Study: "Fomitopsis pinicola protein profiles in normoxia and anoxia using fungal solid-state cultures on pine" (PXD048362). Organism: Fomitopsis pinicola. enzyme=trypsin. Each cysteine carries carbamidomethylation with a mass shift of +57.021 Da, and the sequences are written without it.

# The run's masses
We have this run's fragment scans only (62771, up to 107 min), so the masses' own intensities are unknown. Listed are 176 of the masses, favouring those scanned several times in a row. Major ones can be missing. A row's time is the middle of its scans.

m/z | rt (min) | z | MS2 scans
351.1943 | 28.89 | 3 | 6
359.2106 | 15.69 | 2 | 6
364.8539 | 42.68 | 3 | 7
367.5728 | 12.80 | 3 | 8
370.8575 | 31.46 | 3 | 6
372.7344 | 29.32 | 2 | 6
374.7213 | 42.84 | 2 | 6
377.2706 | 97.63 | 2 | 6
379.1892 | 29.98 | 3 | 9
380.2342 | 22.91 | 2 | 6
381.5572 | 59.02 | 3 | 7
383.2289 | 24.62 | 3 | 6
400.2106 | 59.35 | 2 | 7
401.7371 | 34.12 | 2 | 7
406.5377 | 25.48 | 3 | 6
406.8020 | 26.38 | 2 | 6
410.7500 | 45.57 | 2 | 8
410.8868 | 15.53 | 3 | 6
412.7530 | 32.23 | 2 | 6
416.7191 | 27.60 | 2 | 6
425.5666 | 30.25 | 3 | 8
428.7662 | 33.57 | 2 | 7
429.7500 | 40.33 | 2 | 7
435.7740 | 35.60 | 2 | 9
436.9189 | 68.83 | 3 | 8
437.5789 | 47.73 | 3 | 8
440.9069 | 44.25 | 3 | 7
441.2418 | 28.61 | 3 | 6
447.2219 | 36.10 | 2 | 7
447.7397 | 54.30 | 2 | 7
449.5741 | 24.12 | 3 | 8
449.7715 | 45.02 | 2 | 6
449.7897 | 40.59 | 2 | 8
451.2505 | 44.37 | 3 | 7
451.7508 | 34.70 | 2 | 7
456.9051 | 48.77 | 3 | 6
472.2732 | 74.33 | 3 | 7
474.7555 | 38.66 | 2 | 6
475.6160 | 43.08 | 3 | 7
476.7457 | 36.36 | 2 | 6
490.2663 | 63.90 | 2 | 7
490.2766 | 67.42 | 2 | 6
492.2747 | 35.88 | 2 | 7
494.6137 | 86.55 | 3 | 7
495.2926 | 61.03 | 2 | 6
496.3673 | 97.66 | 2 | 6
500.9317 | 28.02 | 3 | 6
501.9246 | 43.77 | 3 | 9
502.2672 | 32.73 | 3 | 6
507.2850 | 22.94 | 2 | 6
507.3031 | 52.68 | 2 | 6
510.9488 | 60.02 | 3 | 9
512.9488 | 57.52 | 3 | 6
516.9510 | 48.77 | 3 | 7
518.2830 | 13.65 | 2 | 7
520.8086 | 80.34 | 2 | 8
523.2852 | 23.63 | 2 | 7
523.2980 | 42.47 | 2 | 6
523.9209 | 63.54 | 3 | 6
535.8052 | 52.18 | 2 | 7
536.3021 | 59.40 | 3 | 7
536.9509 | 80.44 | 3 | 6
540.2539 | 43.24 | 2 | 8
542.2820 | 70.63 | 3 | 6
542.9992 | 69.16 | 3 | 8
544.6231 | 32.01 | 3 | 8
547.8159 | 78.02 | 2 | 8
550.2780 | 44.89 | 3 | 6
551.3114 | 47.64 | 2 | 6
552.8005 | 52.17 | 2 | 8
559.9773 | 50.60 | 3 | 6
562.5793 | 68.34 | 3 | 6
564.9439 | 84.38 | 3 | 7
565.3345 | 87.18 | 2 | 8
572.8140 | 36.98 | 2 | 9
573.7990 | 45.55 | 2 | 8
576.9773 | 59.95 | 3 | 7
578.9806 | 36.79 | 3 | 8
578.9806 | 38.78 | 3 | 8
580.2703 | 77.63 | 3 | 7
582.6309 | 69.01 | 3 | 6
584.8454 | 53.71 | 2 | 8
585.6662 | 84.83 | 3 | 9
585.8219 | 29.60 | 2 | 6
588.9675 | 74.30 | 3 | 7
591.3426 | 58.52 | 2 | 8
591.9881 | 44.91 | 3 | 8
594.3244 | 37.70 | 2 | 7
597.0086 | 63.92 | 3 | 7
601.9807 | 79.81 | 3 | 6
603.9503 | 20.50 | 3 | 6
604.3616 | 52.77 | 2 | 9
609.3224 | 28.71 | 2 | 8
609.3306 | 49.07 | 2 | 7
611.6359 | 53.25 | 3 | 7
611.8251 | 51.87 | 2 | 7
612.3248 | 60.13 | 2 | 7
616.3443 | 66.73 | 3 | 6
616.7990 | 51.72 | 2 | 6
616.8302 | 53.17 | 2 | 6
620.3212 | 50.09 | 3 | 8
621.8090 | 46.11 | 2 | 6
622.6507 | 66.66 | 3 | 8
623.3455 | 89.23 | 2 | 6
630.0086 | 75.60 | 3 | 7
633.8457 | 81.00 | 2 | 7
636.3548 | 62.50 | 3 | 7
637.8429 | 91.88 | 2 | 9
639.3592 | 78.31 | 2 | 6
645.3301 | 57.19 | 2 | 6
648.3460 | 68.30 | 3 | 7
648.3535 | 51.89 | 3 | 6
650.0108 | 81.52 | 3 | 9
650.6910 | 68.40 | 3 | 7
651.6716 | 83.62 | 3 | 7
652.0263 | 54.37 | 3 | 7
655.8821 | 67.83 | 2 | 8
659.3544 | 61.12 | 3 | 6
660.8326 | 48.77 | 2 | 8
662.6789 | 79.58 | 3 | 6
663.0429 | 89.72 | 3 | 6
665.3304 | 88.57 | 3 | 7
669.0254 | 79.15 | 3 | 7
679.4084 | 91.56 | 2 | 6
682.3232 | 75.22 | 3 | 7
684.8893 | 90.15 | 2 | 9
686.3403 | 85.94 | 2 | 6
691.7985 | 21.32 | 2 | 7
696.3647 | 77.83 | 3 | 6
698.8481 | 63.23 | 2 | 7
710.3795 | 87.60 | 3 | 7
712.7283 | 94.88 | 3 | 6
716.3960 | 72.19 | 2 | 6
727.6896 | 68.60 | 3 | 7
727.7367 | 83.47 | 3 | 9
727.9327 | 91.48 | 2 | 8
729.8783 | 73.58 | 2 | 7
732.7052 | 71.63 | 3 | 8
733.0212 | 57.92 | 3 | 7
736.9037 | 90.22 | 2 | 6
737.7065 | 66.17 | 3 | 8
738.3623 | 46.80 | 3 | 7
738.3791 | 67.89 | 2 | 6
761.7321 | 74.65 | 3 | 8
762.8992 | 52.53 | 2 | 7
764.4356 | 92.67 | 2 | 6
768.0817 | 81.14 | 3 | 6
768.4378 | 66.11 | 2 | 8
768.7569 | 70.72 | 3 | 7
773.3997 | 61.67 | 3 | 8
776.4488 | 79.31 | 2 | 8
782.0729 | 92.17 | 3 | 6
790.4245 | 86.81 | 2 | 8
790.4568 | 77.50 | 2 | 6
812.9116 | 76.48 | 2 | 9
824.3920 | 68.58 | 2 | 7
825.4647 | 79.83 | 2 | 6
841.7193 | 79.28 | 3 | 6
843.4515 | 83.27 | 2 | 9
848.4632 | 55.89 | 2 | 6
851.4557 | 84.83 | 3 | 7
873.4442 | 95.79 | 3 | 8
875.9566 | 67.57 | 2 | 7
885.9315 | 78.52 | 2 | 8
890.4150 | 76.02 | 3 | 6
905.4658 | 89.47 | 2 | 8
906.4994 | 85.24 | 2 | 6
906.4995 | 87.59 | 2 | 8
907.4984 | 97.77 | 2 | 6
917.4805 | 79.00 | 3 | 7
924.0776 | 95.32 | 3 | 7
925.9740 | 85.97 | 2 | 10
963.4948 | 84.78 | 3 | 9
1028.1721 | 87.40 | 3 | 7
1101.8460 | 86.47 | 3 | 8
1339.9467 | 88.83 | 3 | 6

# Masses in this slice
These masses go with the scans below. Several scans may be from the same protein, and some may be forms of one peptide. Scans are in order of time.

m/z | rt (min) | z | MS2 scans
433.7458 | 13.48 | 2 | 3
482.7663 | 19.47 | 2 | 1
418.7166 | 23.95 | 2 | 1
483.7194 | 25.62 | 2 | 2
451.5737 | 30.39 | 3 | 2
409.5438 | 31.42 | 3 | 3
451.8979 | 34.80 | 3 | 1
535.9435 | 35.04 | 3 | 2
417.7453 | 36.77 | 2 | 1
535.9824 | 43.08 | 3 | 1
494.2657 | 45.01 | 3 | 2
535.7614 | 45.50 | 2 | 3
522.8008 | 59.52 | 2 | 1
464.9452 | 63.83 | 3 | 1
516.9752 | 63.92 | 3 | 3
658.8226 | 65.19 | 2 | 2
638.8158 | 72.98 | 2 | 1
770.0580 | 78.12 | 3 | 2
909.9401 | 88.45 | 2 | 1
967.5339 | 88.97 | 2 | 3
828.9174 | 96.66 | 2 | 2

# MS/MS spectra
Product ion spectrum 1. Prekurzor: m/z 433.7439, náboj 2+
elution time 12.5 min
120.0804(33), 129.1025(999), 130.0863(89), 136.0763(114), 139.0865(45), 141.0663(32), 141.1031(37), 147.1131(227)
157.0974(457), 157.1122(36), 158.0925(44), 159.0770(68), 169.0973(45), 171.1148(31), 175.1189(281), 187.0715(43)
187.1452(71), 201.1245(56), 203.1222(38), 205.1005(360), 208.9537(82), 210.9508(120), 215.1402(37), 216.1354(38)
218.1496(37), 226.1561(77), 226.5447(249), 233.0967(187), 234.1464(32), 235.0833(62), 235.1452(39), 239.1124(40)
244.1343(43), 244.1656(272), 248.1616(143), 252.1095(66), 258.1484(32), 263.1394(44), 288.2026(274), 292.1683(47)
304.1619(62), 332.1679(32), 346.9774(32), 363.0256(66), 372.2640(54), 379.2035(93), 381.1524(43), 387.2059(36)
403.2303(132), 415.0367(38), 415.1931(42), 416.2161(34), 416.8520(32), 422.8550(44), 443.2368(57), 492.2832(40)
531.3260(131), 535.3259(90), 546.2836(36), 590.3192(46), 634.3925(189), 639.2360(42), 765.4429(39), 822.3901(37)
Top hit: TMVYKPK 0.99
From: proline--tRNA ligase (FOMPIDRAFT_1128514, S8DXT1, Fomitopsis schrenkii)
Annotated peaks: y1 +K at 147.1131; y2 +P at 244.1656; y3 +K at 372.2640; y4 +Y at 535.3259; y5 +V at 634.3925; y6 +M at 765.4429; b2 +TM at 233.0967; b3 +V at 332.1679; y1-H2O at 129.1025; y1-NH3 at 130.0863; y2-H2O at 226.1561; a2 at 205.1005; immonium Y at 136.0763
Looks chimeric with: NHEEEMKDLR, 3+, precursor 434.20. Ions: y1 at 175.1189; b2 at 252.1095; y2 at 288.2026; b3 at 381.1524; y3 at 403.2303; y4 at 531.3260; b5 at 639.2360

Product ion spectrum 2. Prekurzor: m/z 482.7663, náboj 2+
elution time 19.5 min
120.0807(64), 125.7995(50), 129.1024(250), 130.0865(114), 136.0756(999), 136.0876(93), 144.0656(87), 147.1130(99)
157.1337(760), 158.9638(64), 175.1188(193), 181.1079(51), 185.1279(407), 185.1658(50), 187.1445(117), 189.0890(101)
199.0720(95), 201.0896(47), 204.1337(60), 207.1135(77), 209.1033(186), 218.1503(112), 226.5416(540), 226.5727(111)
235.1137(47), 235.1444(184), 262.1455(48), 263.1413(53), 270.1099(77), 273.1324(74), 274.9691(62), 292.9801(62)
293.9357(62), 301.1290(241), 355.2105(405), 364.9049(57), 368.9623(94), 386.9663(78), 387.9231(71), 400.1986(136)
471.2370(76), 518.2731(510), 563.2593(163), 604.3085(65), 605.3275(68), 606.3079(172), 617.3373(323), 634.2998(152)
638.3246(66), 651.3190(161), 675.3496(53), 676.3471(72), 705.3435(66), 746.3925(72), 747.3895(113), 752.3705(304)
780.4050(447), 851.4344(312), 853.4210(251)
Top hit: LAYVYHAK 0.99
From: Ribosomal protein L35Ae (FOMPIDRAFT_1047412, S8FP46, Fomitopsis schrenkii)
Annotated peaks: y1 +K at 147.1130; y2 +A at 218.1503; y3 +H at 355.2105; y4 +Y at 518.2731; y5 +V at 617.3373; y6 +Y at 780.4050; y7 +A at 851.4344; b2 +LA at 185.1279; b6 at 747.3895; y1-H2O at 129.1024; y1-NH3 at 130.0865; a2 at 157.1337; internal-HA-CO at 181.1079; internal-HA at 209.1033; internal-YV-CO at 235.1444; internal-YV at 263.1413; internal-YH at 301.1290; internal-VYH at 400.1986; internal-VYHA at 471.2370; internal-YVYH at 563.2593; immonium Y at 136.0756

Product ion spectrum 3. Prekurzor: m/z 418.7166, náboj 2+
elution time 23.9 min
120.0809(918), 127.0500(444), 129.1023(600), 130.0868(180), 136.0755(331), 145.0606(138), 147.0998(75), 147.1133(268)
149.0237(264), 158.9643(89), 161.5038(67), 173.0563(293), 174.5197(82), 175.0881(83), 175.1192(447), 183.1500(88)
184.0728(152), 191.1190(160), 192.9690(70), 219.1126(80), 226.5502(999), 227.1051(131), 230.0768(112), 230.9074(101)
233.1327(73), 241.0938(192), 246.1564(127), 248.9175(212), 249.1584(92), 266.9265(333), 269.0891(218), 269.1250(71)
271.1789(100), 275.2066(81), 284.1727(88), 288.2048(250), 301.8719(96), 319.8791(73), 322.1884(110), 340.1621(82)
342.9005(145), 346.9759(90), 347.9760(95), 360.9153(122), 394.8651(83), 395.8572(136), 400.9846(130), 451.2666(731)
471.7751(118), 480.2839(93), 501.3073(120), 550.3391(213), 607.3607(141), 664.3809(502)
Top hit: GDGGVYLR 0.99
From: 3'(2'),5'-bisphosphate nucleotidase (FOMPIDRAFT_1033350, S8F6B7, Fomitopsis schrenkii)
Annotated peaks: y1 +R at 175.1192; y2 +L at 288.2048; y3 +Y at 451.2666; y4 +V at 550.3391; y5 +G at 607.3607; y6 +G at 664.3809; b2 +GD at 173.0563; b3 +G at 230.0768; y2-NH3 at 271.1789; b4-H2O at 269.0891; a2 at 145.0606; immonium Y at 136.0755

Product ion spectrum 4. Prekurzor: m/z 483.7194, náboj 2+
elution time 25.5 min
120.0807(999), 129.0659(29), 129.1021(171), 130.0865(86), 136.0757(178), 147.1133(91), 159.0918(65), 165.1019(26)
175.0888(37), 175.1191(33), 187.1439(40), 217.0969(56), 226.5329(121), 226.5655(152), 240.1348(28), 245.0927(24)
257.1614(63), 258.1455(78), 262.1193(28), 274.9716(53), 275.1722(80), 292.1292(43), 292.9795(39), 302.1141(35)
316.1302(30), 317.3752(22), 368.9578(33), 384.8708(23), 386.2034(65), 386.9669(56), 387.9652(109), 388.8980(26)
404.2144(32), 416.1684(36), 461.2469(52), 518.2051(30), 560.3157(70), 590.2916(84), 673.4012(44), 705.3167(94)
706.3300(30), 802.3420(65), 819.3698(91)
Top hit: FNDWEQK 0.99
From: proline--tRNA ligase (FOMPIDRAFT_1128514, S8DXT1, Fomitopsis schrenkii)
Annotated peaks: y1 +K at 147.1133; y2 +Q at 275.1722; y3 +E at 404.2144; y4 +W at 590.2916; y5 +D at 705.3167; y6 +N at 819.3698; b2 +FN at 262.1193; y1-H2O at 129.1021; y1-NH3 at 130.0865; y2-H2O at 257.1614; y2-NH3 at 258.1455; y3-H2O at 386.2034; y6-NH3 at 802.3420; b2-NH3 at 245.0927; internal-DW at 302.1141; internal-WE at 316.1302; immonium F at 120.0807; immonium W at 159.0918
Looks chimeric with: GAYLVNTAR, 2+, precursor 482.76. Ions: b2 at 129.0659; y1 at 175.1191; b3 at 292.1292; y4 at 461.2469; y5 at 560.3157; y6 at 673.4012

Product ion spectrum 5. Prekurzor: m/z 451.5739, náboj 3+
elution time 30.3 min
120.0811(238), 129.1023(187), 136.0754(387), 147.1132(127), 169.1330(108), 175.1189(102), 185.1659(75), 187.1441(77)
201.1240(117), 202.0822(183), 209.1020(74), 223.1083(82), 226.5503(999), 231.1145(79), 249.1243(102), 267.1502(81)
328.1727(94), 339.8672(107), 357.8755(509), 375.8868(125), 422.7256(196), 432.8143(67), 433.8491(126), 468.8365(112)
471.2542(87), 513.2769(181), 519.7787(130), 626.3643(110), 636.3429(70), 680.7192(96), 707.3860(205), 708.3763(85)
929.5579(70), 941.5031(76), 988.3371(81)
Top hit: SNIPPHAFGASVR 0.99
From: Ribosomal protein L35Ae (FOMPIDRAFT_1047412, S8FP46, Fomitopsis schrenkii)
Annotated peaks: y1 +R at 175.1189; y6 at 636.3429; y7 +A at 707.3860; y8++ +H at 422.7256; y9 +P at 941.5031; y9++ at 471.2542; y10++ +P at 519.7787; b2 +SN at 202.0822; immonium F at 120.0811

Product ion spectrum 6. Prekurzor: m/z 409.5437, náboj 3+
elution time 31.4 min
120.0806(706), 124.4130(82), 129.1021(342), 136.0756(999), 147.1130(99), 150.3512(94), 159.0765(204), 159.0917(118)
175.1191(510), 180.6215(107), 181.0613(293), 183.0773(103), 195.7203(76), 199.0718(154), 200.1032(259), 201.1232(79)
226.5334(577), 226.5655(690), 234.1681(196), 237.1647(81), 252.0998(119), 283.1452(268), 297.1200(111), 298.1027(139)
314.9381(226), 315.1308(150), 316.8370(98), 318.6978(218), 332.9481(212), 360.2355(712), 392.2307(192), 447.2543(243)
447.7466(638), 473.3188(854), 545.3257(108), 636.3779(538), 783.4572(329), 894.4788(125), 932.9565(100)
Top hit: EDAQFYLGKR 0.99
From: Ribosomal protein L35Ae (FOMPIDRAFT_1047412, S8FP46, Fomitopsis schrenkii)
Annotated peaks: y1 +R at 175.1191; y3 +GK at 360.2355; y3++ at 180.6215; y4 +L at 473.3188; y4++ at 237.1647; y5 +Y at 636.3779; y5++ at 318.6978; y6 +F at 783.4572; y6++ at 392.2307; y7-NH3 at 894.4788; y7-NH3++ at 447.7466; b3-H2O at 298.1027; internal-AQ at 200.1032; internal-DAQ at 315.1308; immonium F at 120.0806; immonium Y at 136.0756

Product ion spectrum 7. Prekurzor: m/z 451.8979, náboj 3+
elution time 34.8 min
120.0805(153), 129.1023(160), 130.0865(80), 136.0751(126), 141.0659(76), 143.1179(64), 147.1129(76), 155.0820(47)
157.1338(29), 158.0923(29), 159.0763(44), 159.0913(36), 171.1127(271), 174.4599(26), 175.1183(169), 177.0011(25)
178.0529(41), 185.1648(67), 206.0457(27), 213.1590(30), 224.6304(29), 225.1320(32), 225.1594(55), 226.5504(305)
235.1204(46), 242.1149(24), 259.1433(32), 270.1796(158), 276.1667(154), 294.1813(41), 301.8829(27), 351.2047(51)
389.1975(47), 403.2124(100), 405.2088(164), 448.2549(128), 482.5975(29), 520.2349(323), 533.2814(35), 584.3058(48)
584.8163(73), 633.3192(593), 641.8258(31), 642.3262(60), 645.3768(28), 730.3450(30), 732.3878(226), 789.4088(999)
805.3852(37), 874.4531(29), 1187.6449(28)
Top hit: ADLREGYTPGFK 0.99
From: proline--tRNA ligase (FOMPIDRAFT_1128514, S8DXT1, Fomitopsis schrenkii)
Annotated peaks: y1 +K at 147.1129; y2 +F at 294.1813; y3 +G at 351.2047; y4 +P at 448.2549; y4++ at 224.6304; y10++ at 584.3058; y11++ +D at 641.8258; b6 at 642.3262; b7 +Y at 805.3852; y1-H2O at 129.1023; y1-NH3 at 130.0865; y11-NH3++ at 633.3192; a2 at 159.0763; immonium F at 120.0805; immonium Y at 136.0751
Looks chimeric with: IGVLDETR, 2+, precursor 451.75. Ions: b2 at 171.1127; y1 at 175.1183; b3 at 270.1796; y2 at 276.1667; y3 at 405.2088; y4 at 520.2349; y6 at 732.3878; y7 at 789.4088

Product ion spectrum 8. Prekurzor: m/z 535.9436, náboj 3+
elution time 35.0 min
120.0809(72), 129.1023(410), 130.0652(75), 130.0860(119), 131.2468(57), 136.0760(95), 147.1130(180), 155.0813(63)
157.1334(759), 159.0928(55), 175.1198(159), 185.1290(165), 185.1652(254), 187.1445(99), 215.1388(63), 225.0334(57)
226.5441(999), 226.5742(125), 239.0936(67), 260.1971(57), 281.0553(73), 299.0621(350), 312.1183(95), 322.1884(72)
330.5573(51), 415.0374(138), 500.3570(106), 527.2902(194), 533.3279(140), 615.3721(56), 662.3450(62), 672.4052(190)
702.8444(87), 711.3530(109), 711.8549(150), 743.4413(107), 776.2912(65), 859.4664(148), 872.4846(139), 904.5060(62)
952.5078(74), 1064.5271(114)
Top hit: AINDKCEELATTLK 0.90
From: proline--tRNA ligase (FOMPIDRAFT_1128514, S8DXT1, Fomitopsis schrenkii)
Annotated peaks: y1 +K at 147.1130; y2 +L at 260.1971; y5 +ATT at 533.3279; y8 +EEL at 904.5060; y9 +C at 1064.5271; y12++ +NDK at 711.3530; b2 +AI at 185.1290; y1-H2O at 129.1023; y1-NH3 at 130.0860; y12-NH3++ at 702.8444; a2 at 157.1334; y12++ iso1 at 711.8549
Looks chimeric with: QAEAGDLIVR, 2+, precursor 536.29. Ions: y1 at 175.1198; y4 at 500.3570; y6 at 672.4052; y7 at 743.4413; y8 at 872.4846

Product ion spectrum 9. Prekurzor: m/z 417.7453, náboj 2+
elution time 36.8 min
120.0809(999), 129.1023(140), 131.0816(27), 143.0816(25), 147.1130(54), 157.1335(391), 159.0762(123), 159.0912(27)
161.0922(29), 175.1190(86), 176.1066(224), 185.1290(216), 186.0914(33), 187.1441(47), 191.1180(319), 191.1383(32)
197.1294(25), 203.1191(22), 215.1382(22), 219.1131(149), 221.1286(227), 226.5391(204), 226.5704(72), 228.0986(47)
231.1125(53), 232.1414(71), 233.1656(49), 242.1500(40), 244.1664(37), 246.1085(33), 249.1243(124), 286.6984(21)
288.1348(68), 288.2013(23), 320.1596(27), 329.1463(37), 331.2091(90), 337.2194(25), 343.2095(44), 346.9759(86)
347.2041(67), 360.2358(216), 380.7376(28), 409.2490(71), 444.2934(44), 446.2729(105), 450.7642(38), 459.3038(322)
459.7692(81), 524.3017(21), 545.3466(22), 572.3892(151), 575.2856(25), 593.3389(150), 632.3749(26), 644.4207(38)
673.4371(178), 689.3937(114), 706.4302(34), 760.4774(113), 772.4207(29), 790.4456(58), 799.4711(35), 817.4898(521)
Top hit: GALFVATR 0.98
From: 3'(2'),5'-bisphosphate nucleotidase (FOMPIDRAFT_1033350, S8F6B7, Fomitopsis schrenkii)
Annotated peaks: y1 +R at 175.1190; y3 +AT at 347.2041; y4 +V at 446.2729; y5 +F at 593.3389; y6 +L at 706.4302; b3 +GAL at 242.1500; y6-NH3 at 689.3937; immonium F at 120.0809
Looks chimeric with: IAFTGSTLVGRK, 3+, precursor 417.25. Ions: y1 at 147.1130; b2 at 185.1290; y3 at 360.2358; y4 at 459.3038; y5 at 572.3892; y6 at 673.4371; y8 at 817.4898

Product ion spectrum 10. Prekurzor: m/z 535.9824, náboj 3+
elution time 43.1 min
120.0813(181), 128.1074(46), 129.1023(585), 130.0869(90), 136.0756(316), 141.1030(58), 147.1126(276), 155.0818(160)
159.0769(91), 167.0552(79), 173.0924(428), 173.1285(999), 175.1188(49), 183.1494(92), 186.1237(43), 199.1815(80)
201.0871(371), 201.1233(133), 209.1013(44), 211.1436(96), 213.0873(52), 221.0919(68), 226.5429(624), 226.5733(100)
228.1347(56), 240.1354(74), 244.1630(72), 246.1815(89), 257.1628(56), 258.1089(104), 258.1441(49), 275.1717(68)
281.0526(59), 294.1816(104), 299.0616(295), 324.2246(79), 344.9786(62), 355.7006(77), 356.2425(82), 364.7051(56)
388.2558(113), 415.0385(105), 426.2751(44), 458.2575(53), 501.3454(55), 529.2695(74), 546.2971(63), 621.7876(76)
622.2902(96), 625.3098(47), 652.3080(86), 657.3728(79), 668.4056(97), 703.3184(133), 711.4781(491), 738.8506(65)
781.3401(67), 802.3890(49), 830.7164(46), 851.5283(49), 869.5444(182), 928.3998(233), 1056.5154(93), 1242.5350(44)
Top hit: RDTGVKAPLPLPDVK 0.90
From: proline--tRNA ligase (FOMPIDRAFT_1128514, S8DXT1, Fomitopsis schrenkii)
Annotated peaks: y1 +K at 147.1126; y2 +V at 246.1815; y4 +PD at 458.2575; y6 +PL at 668.4056; b5 at 529.2695; b6 +K at 657.3728; b7++ +A at 364.7051; y1-H2O at 129.1023; y1-NH3 at 130.0869; b7-H2O++ at 355.7006
Looks chimeric with: AEGTPLLLQK, 2+, precursor 535.32. Ions: b2 at 201.0871; b3 at 258.1089; y2 at 275.1717; y3 at 388.2558; y6 at 711.4781; y8 at 869.5444

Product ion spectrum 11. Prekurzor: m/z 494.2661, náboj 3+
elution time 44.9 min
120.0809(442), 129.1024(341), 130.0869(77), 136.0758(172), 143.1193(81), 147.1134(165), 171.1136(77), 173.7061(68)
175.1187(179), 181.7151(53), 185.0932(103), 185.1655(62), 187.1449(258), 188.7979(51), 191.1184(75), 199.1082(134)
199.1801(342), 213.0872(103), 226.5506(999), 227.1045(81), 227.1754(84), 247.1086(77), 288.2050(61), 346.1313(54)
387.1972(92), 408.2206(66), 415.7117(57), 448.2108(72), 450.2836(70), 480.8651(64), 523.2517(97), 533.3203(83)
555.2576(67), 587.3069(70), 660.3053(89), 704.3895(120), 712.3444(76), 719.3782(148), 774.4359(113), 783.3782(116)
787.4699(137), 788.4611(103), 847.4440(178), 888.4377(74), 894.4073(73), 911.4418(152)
Top hit: LLETIQADM[Oxidation]FKR 0.99
From: proline--tRNA ligase (FOMPIDRAFT_1128514, S8DXT1, Fomitopsis schrenkii)
Annotated peaks: y1 +R at 175.1187; y3 +FK at 450.2836; y5 +DM[Oxidation] at 712.3444; y6 +A at 783.3782; y7 +Q at 911.4418; b2 +LL at 227.1754; y4-CH4SO at 533.3203; y6-CH4SO at 719.3782; y7-CH4SO at 847.4440; y7-NH3 at 894.4073; a2 at 199.1801; immonium F at 120.0809

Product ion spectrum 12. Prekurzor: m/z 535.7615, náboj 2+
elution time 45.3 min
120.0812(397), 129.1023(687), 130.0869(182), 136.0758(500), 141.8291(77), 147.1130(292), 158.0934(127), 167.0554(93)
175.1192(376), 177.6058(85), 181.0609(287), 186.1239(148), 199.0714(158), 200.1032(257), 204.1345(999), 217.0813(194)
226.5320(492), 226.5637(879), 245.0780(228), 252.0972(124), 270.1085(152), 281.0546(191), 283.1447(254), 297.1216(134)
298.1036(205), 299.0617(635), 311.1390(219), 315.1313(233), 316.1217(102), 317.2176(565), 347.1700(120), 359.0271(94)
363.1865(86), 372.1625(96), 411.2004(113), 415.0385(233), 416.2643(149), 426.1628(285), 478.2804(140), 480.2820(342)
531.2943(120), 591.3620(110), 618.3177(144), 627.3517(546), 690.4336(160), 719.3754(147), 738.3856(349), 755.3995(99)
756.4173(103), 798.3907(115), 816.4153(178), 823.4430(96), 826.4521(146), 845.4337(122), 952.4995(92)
Relative to scan 6, the neutral mass is about 156.10 Da lighter. Moved by the same mass: scan 6's y3 to 204.1345 (y2 here), y4 to 317.2176 (y3 here), y5 to 480.2820 (y4 here), y6 to 627.3517 (y5 here).
Top hit: EDAQFYLGK 0.99
From: Ribosomal protein L35Ae (FOMPIDRAFT_1047412, S8FP46, Fomitopsis schrenkii)
Annotated peaks: y1 +K at 147.1130; y2 +G at 204.1345; y3 +L at 317.2176; y4 +Y at 480.2820; y5 +F at 627.3517; y6 +Q at 755.3995; y7 +A at 826.4521; b2 +ED at 245.0780; y1-H2O at 129.1023; y1-NH3 at 130.0869; y2-H2O at 186.1239; y6-NH3 at 738.3856; b3-H2O at 298.1036; b4-H2O at 426.1628; a2 at 217.0813; internal-DAQ at 315.1313; internal-AQF at 347.1700; immonium F at 120.0812; immonium Y at 136.0758
Looks chimeric with: VGALHIVPPTSDAAVR, 3+, precursor 534.97. Ions: y1 at 175.1192; y4 at 416.2643; b5 at 478.2804; b6 at 591.3620; y6 at 618.3177; b7 at 690.4336

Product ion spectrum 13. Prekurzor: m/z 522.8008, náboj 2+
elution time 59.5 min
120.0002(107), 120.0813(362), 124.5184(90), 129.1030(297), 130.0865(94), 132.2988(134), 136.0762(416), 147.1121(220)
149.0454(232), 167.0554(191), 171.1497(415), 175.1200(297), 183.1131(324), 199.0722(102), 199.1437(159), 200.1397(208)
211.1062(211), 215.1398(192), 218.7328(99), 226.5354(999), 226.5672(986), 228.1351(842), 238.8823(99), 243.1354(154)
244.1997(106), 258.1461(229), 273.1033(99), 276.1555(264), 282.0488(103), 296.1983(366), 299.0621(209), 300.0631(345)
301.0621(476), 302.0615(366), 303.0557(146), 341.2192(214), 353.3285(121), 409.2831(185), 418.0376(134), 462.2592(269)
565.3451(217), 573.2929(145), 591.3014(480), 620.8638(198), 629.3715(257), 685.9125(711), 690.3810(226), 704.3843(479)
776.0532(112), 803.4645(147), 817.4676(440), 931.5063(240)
Top hit: LNLLESVEK 0.99
From: 3'(2'),5'-bisphosphate nucleotidase (FOMPIDRAFT_1033350, S8F6B7, Fomitopsis schrenkii)
Annotated peaks: y1 +K at 147.1121; y2 +E at 276.1555; y4 +SV at 462.2592; y5 +E at 591.3014; y6 +L at 704.3843; y7 +L at 817.4676; y8 +N at 931.5063; b2 +LN at 228.1351; b3 +L at 341.2192; y1-H2O at 129.1030; y1-NH3 at 130.0865; y2-H2O at 258.1461; y5-H2O at 573.2929; b2-NH3 at 211.1062; a2 at 200.1397

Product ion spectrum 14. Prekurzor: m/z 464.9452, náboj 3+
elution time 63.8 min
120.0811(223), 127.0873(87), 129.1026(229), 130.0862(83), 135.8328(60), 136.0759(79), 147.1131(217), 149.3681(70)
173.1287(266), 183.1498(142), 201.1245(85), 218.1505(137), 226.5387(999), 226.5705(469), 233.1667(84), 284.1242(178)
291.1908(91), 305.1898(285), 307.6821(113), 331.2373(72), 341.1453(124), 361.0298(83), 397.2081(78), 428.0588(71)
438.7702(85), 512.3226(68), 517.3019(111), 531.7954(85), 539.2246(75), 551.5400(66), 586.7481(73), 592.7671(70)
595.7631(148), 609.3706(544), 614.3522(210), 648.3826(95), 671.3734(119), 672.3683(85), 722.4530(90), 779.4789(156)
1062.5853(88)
Top hit: PLRLEIGPADIAK 0.95; PLRLEIGPADLAK 0.05
These differ only by I and L, which have the same mass.
From: proline--tRNA ligase (FOMPIDRAFT_1128514, S8DXT1, Fomitopsis schrenkii)
Annotated peaks for the leading candidate: y1 +K at 147.1131; y2 +A at 218.1505; y3 +I at 331.2373; y5 +AD at 517.3019; y6 +P at 614.3522; y6++ at 307.6821; y7 +G at 671.3734; y12++ at 648.3826; b5 at 609.3706; b5++ at 305.1898; b6 +I at 722.4530; b7 +G at 779.4789; b8++ +P at 438.7702; b10 +AD at 1062.5853; b10++ at 531.7954; y1-H2O at 129.1026; y1-NH3 at 130.0862; y2-NH3 at 201.1245; a2 at 183.1498; internal-PAD at 284.1242; internal-GPAD at 341.1453; internal-EIGP at 397.2081; internal-LRLE at 512.3226

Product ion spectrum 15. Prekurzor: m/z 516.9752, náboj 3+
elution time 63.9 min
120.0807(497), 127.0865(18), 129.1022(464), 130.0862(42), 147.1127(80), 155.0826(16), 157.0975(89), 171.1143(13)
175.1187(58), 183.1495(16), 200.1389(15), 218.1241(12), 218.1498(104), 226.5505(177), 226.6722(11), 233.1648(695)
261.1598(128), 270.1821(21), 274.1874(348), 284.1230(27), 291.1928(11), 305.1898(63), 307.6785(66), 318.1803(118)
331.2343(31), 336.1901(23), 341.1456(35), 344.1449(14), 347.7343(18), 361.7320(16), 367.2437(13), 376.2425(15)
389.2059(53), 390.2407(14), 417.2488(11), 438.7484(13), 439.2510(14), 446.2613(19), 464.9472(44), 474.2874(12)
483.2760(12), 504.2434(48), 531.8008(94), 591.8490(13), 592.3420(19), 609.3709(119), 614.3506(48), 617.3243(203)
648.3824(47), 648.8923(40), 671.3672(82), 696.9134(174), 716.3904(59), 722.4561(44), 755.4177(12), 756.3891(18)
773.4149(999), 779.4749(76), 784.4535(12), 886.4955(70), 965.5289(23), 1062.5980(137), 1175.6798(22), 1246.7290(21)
Top hit: GVPLRLEIGPADLAK 0.50; GVPLRLEIGPADIAK 0.50
These differ only by I and L, which have the same mass.
From: proline--tRNA ligase (FOMPIDRAFT_1128514, S8DXT1, Fomitopsis schrenkii)
Annotated peaks for the leading candidate: y1 +K at 147.1127; y2 +A at 218.1498; y3 +L at 331.2343; y4 +D at 446.2613; y6 +PA at 614.3506; y6++ at 307.6785; y7 +G at 671.3672; y7++ at 336.1901; y8 +I at 784.4535; y11++ +RLE at 591.8490; y12++ +L at 648.3824; y13++ +P at 696.9134; y13+++ at 464.9472; b2 +GV at 157.0975; y1-NH3 at 130.0862; y2-H2O at 200.1389; a2 at 129.1022; internal-PAD at 284.1230; internal-GPAD at 341.1456; internal-PLR at 367.2437; internal-PLRLE at 609.3709; internal-PLRLEI at 722.4561

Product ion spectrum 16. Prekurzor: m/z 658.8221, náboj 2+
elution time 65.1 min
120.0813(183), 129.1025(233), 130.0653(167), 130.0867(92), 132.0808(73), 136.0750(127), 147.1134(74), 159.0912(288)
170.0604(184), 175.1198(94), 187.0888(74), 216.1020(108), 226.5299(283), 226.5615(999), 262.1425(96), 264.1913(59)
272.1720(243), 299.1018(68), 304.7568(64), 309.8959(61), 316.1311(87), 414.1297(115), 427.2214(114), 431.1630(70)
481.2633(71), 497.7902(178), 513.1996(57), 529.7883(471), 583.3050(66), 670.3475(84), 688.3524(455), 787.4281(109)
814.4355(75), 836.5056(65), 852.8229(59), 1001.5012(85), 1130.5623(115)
Top hit: WEDVVPTLDDK 0.99
From: proline--tRNA ligase (FOMPIDRAFT_1128514, S8DXT1, Fomitopsis schrenkii)
Annotated peaks: y1 +K at 147.1134; y2 +D at 262.1425; y6 at 688.3524; y7 +V at 787.4281; y9 +DV at 1001.5012; y10 +E at 1130.5623; b2 +WE at 316.1311; b3 +D at 431.1630; y1-H2O at 129.1025; y1-NH3 at 130.0867; y6-H2O at 670.3475; internal-PTLD at 427.2214; immonium W at 159.0912

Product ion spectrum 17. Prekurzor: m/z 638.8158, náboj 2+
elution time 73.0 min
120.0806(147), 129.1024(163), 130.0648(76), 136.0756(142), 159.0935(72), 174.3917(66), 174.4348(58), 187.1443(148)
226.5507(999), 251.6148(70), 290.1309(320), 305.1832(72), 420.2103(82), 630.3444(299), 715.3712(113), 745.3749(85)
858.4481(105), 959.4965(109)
Top hit: MWTLDPIDGTK 0.99
From: 3'(2'),5'-bisphosphate nucleotidase (FOMPIDRAFT_1033350, S8F6B7, Fomitopsis schrenkii)
Annotated peaks: y3 +GTK at 305.1832; y4 +D at 420.2103; y6 +PI at 630.3444; y7 +D at 745.3749; y8 +L at 858.4481; y9 +T at 959.4965; y1-H2O at 129.1024; a2 at 290.1309; immonium W at 159.0935

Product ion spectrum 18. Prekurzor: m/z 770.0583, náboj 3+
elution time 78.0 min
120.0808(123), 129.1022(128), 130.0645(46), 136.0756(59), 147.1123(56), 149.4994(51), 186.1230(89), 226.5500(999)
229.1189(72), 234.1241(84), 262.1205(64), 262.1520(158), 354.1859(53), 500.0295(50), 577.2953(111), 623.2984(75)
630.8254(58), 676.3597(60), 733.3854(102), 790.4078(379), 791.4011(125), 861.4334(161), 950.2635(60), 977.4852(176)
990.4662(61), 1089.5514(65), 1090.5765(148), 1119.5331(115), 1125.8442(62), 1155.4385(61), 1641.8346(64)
Top hit: IWDHAPGSLLVEEAGGVVTDSR 0.99
From: 3'(2'),5'-bisphosphate nucleotidase (FOMPIDRAFT_1033350, S8F6B7, Fomitopsis schrenkii)
Annotated peaks: y2 +SR at 262.1520; y5 +VTD at 577.2953; y6 +V at 676.3597; y7 +G at 733.3854; y8 +G at 790.4078; y9 +A at 861.4334; y11 +EE at 1119.5331; b5 at 623.2984; b9 at 977.4852; b10 +L at 1090.5765

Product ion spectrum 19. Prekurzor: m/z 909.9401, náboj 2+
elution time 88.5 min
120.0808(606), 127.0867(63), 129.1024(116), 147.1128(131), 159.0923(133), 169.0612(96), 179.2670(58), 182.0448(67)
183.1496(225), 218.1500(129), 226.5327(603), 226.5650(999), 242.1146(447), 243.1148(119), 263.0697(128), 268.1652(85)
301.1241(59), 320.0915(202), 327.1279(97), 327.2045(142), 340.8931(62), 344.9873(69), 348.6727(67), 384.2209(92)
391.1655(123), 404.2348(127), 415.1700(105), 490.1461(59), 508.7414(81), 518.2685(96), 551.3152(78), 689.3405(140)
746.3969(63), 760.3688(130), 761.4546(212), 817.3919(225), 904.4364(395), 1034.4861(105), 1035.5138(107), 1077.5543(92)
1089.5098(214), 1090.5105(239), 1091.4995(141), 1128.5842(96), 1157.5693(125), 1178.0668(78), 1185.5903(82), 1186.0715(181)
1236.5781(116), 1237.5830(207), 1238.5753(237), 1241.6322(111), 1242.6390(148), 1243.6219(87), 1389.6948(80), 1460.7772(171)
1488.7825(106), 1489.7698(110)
Top hit: DM[Oxidation]GVQNSYFPIFVSAK 0.90
From: proline--tRNA ligase (FOMPIDRAFT_1128514, S8DXT1, Fomitopsis schrenkii)
Annotated peaks: y1 +K at 147.1128; y2 +A at 218.1500; y5 +FVS at 551.3152; y7 +PI at 761.4546; b2 +DM[Oxidation] at 263.0697; b3 +G at 320.0915; y1-H2O at 129.1024; immonium F at 120.0808
Looks chimeric with: SGPLGSLFRPDNFVFGQSGAGNNWAK, 3+, precursor 908.45. Ions: b3 at 242.1146; y4 at 518.2685; y6 at 689.3405; y7 at 760.3688; y8 at 817.3919; y11 at 1089.5098; y12 at 1236.5781; b12 at 1241.6322

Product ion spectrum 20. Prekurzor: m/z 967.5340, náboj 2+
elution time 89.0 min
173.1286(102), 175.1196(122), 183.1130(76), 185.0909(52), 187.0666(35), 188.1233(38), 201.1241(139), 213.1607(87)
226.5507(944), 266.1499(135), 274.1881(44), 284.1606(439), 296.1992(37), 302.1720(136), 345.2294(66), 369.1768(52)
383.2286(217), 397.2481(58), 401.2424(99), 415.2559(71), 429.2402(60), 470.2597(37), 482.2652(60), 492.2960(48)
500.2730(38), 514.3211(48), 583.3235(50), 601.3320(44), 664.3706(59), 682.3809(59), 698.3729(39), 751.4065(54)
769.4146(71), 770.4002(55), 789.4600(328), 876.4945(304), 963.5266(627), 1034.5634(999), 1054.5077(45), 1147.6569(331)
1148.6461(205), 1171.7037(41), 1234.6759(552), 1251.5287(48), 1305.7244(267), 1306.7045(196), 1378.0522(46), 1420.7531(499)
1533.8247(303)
Top hit: VTTVLDASIASSPSLFAVR 0.99
From: proline--tRNA ligase (FOMPIDRAFT_1128514, S8DXT1, Fomitopsis schrenkii)
Annotated peaks: y1 +R at 175.1196; y2 +V at 274.1881; y3 +A at 345.2294; y4 +F at 492.2960; y7 +PSL at 789.4600; y8 +S at 876.4945; y9 +S at 963.5266; y9++ at 482.2652; y10 +A at 1034.5634; y11 +I at 1147.6569; y12 +S at 1234.6759; y13 +A at 1305.7244; y14 +D at 1420.7531; y15 +L at 1533.8247; b2 +VT at 201.1241; b3 +T at 302.1720; b4 +V at 401.2424; b5 +L at 514.3211; b2-H2O at 183.1130; b3-H2O at 284.1606; b4-H2O at 383.2286; b7-H2O at 682.3809; b8-H2O at 769.4146; a2 at 173.1286; internal-SP at 185.0909; internal-VL at 213.1607; internal-TTVL at 415.2559

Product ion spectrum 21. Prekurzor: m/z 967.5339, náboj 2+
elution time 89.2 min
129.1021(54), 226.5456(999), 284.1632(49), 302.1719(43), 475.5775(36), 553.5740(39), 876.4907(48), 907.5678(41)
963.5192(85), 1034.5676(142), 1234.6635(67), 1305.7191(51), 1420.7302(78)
The same precursor as scan 20 and at about the same time. The peaks in common include that scan's b3, y8, y9, y10, y12, y13 and y14.
Top hit: VTTVLDASIASSPSLFAVR 0.90
From: proline--tRNA ligase (FOMPIDRAFT_1128514, S8DXT1, Fomitopsis schrenkii)
Annotated peaks: y8 at 876.4907; y9 +S at 963.5192; y10 +A at 1034.5676; y12 +SI at 1234.6635; y13 +A at 1305.7191; y14 +D at 1420.7302; b3 +VTT at 302.1719; b3-H2O at 284.1632

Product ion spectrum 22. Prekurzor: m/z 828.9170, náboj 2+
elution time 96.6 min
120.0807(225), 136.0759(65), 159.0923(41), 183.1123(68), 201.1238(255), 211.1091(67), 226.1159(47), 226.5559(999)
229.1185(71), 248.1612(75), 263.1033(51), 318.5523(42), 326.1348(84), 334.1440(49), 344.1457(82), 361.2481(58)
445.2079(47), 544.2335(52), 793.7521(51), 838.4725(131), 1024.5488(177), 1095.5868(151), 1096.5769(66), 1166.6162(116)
Top hit: EVDFAAWYTNVLTK 0.99
From: proline--tRNA ligase (FOMPIDRAFT_1128514, S8DXT1, Fomitopsis schrenkii)
Annotated peaks: y2 +TK at 248.1612; y3 +L at 361.2481; y7 at 838.4725; y8 +W at 1024.5488; y9 +A at 1095.5868; y10 +A at 1166.6162; b2 +EV at 229.1185; b3 +D at 344.1457; b2-H2O at 211.1091; b3-H2O at 326.1348; a2 at 201.1238; internal-DF at 263.1033; immonium F at 120.0807; immonium Y at 136.0759; immonium W at 159.0923

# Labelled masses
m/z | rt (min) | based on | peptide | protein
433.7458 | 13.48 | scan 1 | TMVYKPK | proline--tRNA ligase (S8DXT1)
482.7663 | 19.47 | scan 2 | LAYVYHAK | Ribosomal protein L35Ae (S8FP46)
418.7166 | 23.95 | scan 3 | GDGGVYLR | 3'(2'),5'-bisphosphate nucleotidase (S8F6B7)
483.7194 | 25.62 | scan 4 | FNDWEQK | proline--tRNA ligase (S8DXT1)
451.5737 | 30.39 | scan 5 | SNIPPHAFGASVR | Ribosomal protein L35Ae (S8FP46)
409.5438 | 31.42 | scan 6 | EDAQFYLGKR | Ribosomal protein L35Ae (S8FP46)
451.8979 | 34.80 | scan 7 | ADLREGYTPGFK | proline--tRNA ligase (S8DXT1)
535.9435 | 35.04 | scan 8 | AINDKCEELATTLK | proline--tRNA ligase (S8DXT1)
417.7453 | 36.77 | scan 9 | GALFVATR | 3'(2'),5'-bisphosphate nucleotidase (S8F6B7)
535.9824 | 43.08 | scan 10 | RDTGVKAPLPLPDVK | proline--tRNA ligase (S8DXT1)
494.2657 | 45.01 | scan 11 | LLETIQADM[Oxidation]FKR | proline--tRNA ligase (S8DXT1)
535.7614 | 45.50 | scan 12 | EDAQFYLGK | Ribosomal protein L35Ae (S8FP46)
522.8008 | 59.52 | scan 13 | LNLLESVEK | 3'(2'),5'-bisphosphate nucleotidase (S8F6B7)
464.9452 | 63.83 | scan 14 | PLRLEIGPADIAK | proline--tRNA ligase (S8DXT1)
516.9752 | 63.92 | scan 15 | GVPLRLEIGPADLAK (I or L uncertain) | proline--tRNA ligase (S8DXT1)
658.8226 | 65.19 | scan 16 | WEDVVPTLDDK | proline--tRNA ligase (S8DXT1)
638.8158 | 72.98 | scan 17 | MWTLDPIDGTK | 3'(2'),5'-bisphosphate nucleotidase (S8F6B7)
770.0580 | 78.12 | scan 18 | IWDHAPGSLLVEEAGGVVTDSR | 3'(2'),5'-bisphosphate nucleotidase (S8F6B7)
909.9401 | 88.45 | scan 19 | DM[Oxidation]GVQNSYFPIFVSAK | proline--tRNA ligase (S8DXT1)
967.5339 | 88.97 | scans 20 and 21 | VTTVLDASIASSPSLFAVR | proline--tRNA ligase (S8DXT1)
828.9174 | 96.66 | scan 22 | EVDFAAWYTNVLTK | proline--tRNA ligase (S8DXT1)

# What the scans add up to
- Scans 1, 4, 7, 8, 10, 11, 14, 15, 16, 19, 20, 21 and 22: 12 peptides of proline--tRNA ligase (FOMPIDRAFT_1128514, S8DXT1, Fomitopsis schrenkii). These scans cover residues 51-57, 123-141, 219-232, 268-283, 522-535, 543-576, 584-598, 604-615 and 630-640 of its 716 residues.
- Scans 2, 5, 6 and 12: 4 peptides of Ribosomal protein L35Ae (FOMPIDRAFT_1047412, S8FP46, Fomitopsis schrenkii). These scans cover residues 38-55 and 86-98 of its 106 residues.
- Scans 3, 9, 13, 17 and 18: 5 peptides of 3'(2'),5'-bisphosphate nucleotidase (FOMPIDRAFT_1033350, S8F6B7, Fomitopsis schrenkii). These scans cover residues 139-149, 191-198, 233-241, 277-284 and 295-316 of its 362 residues.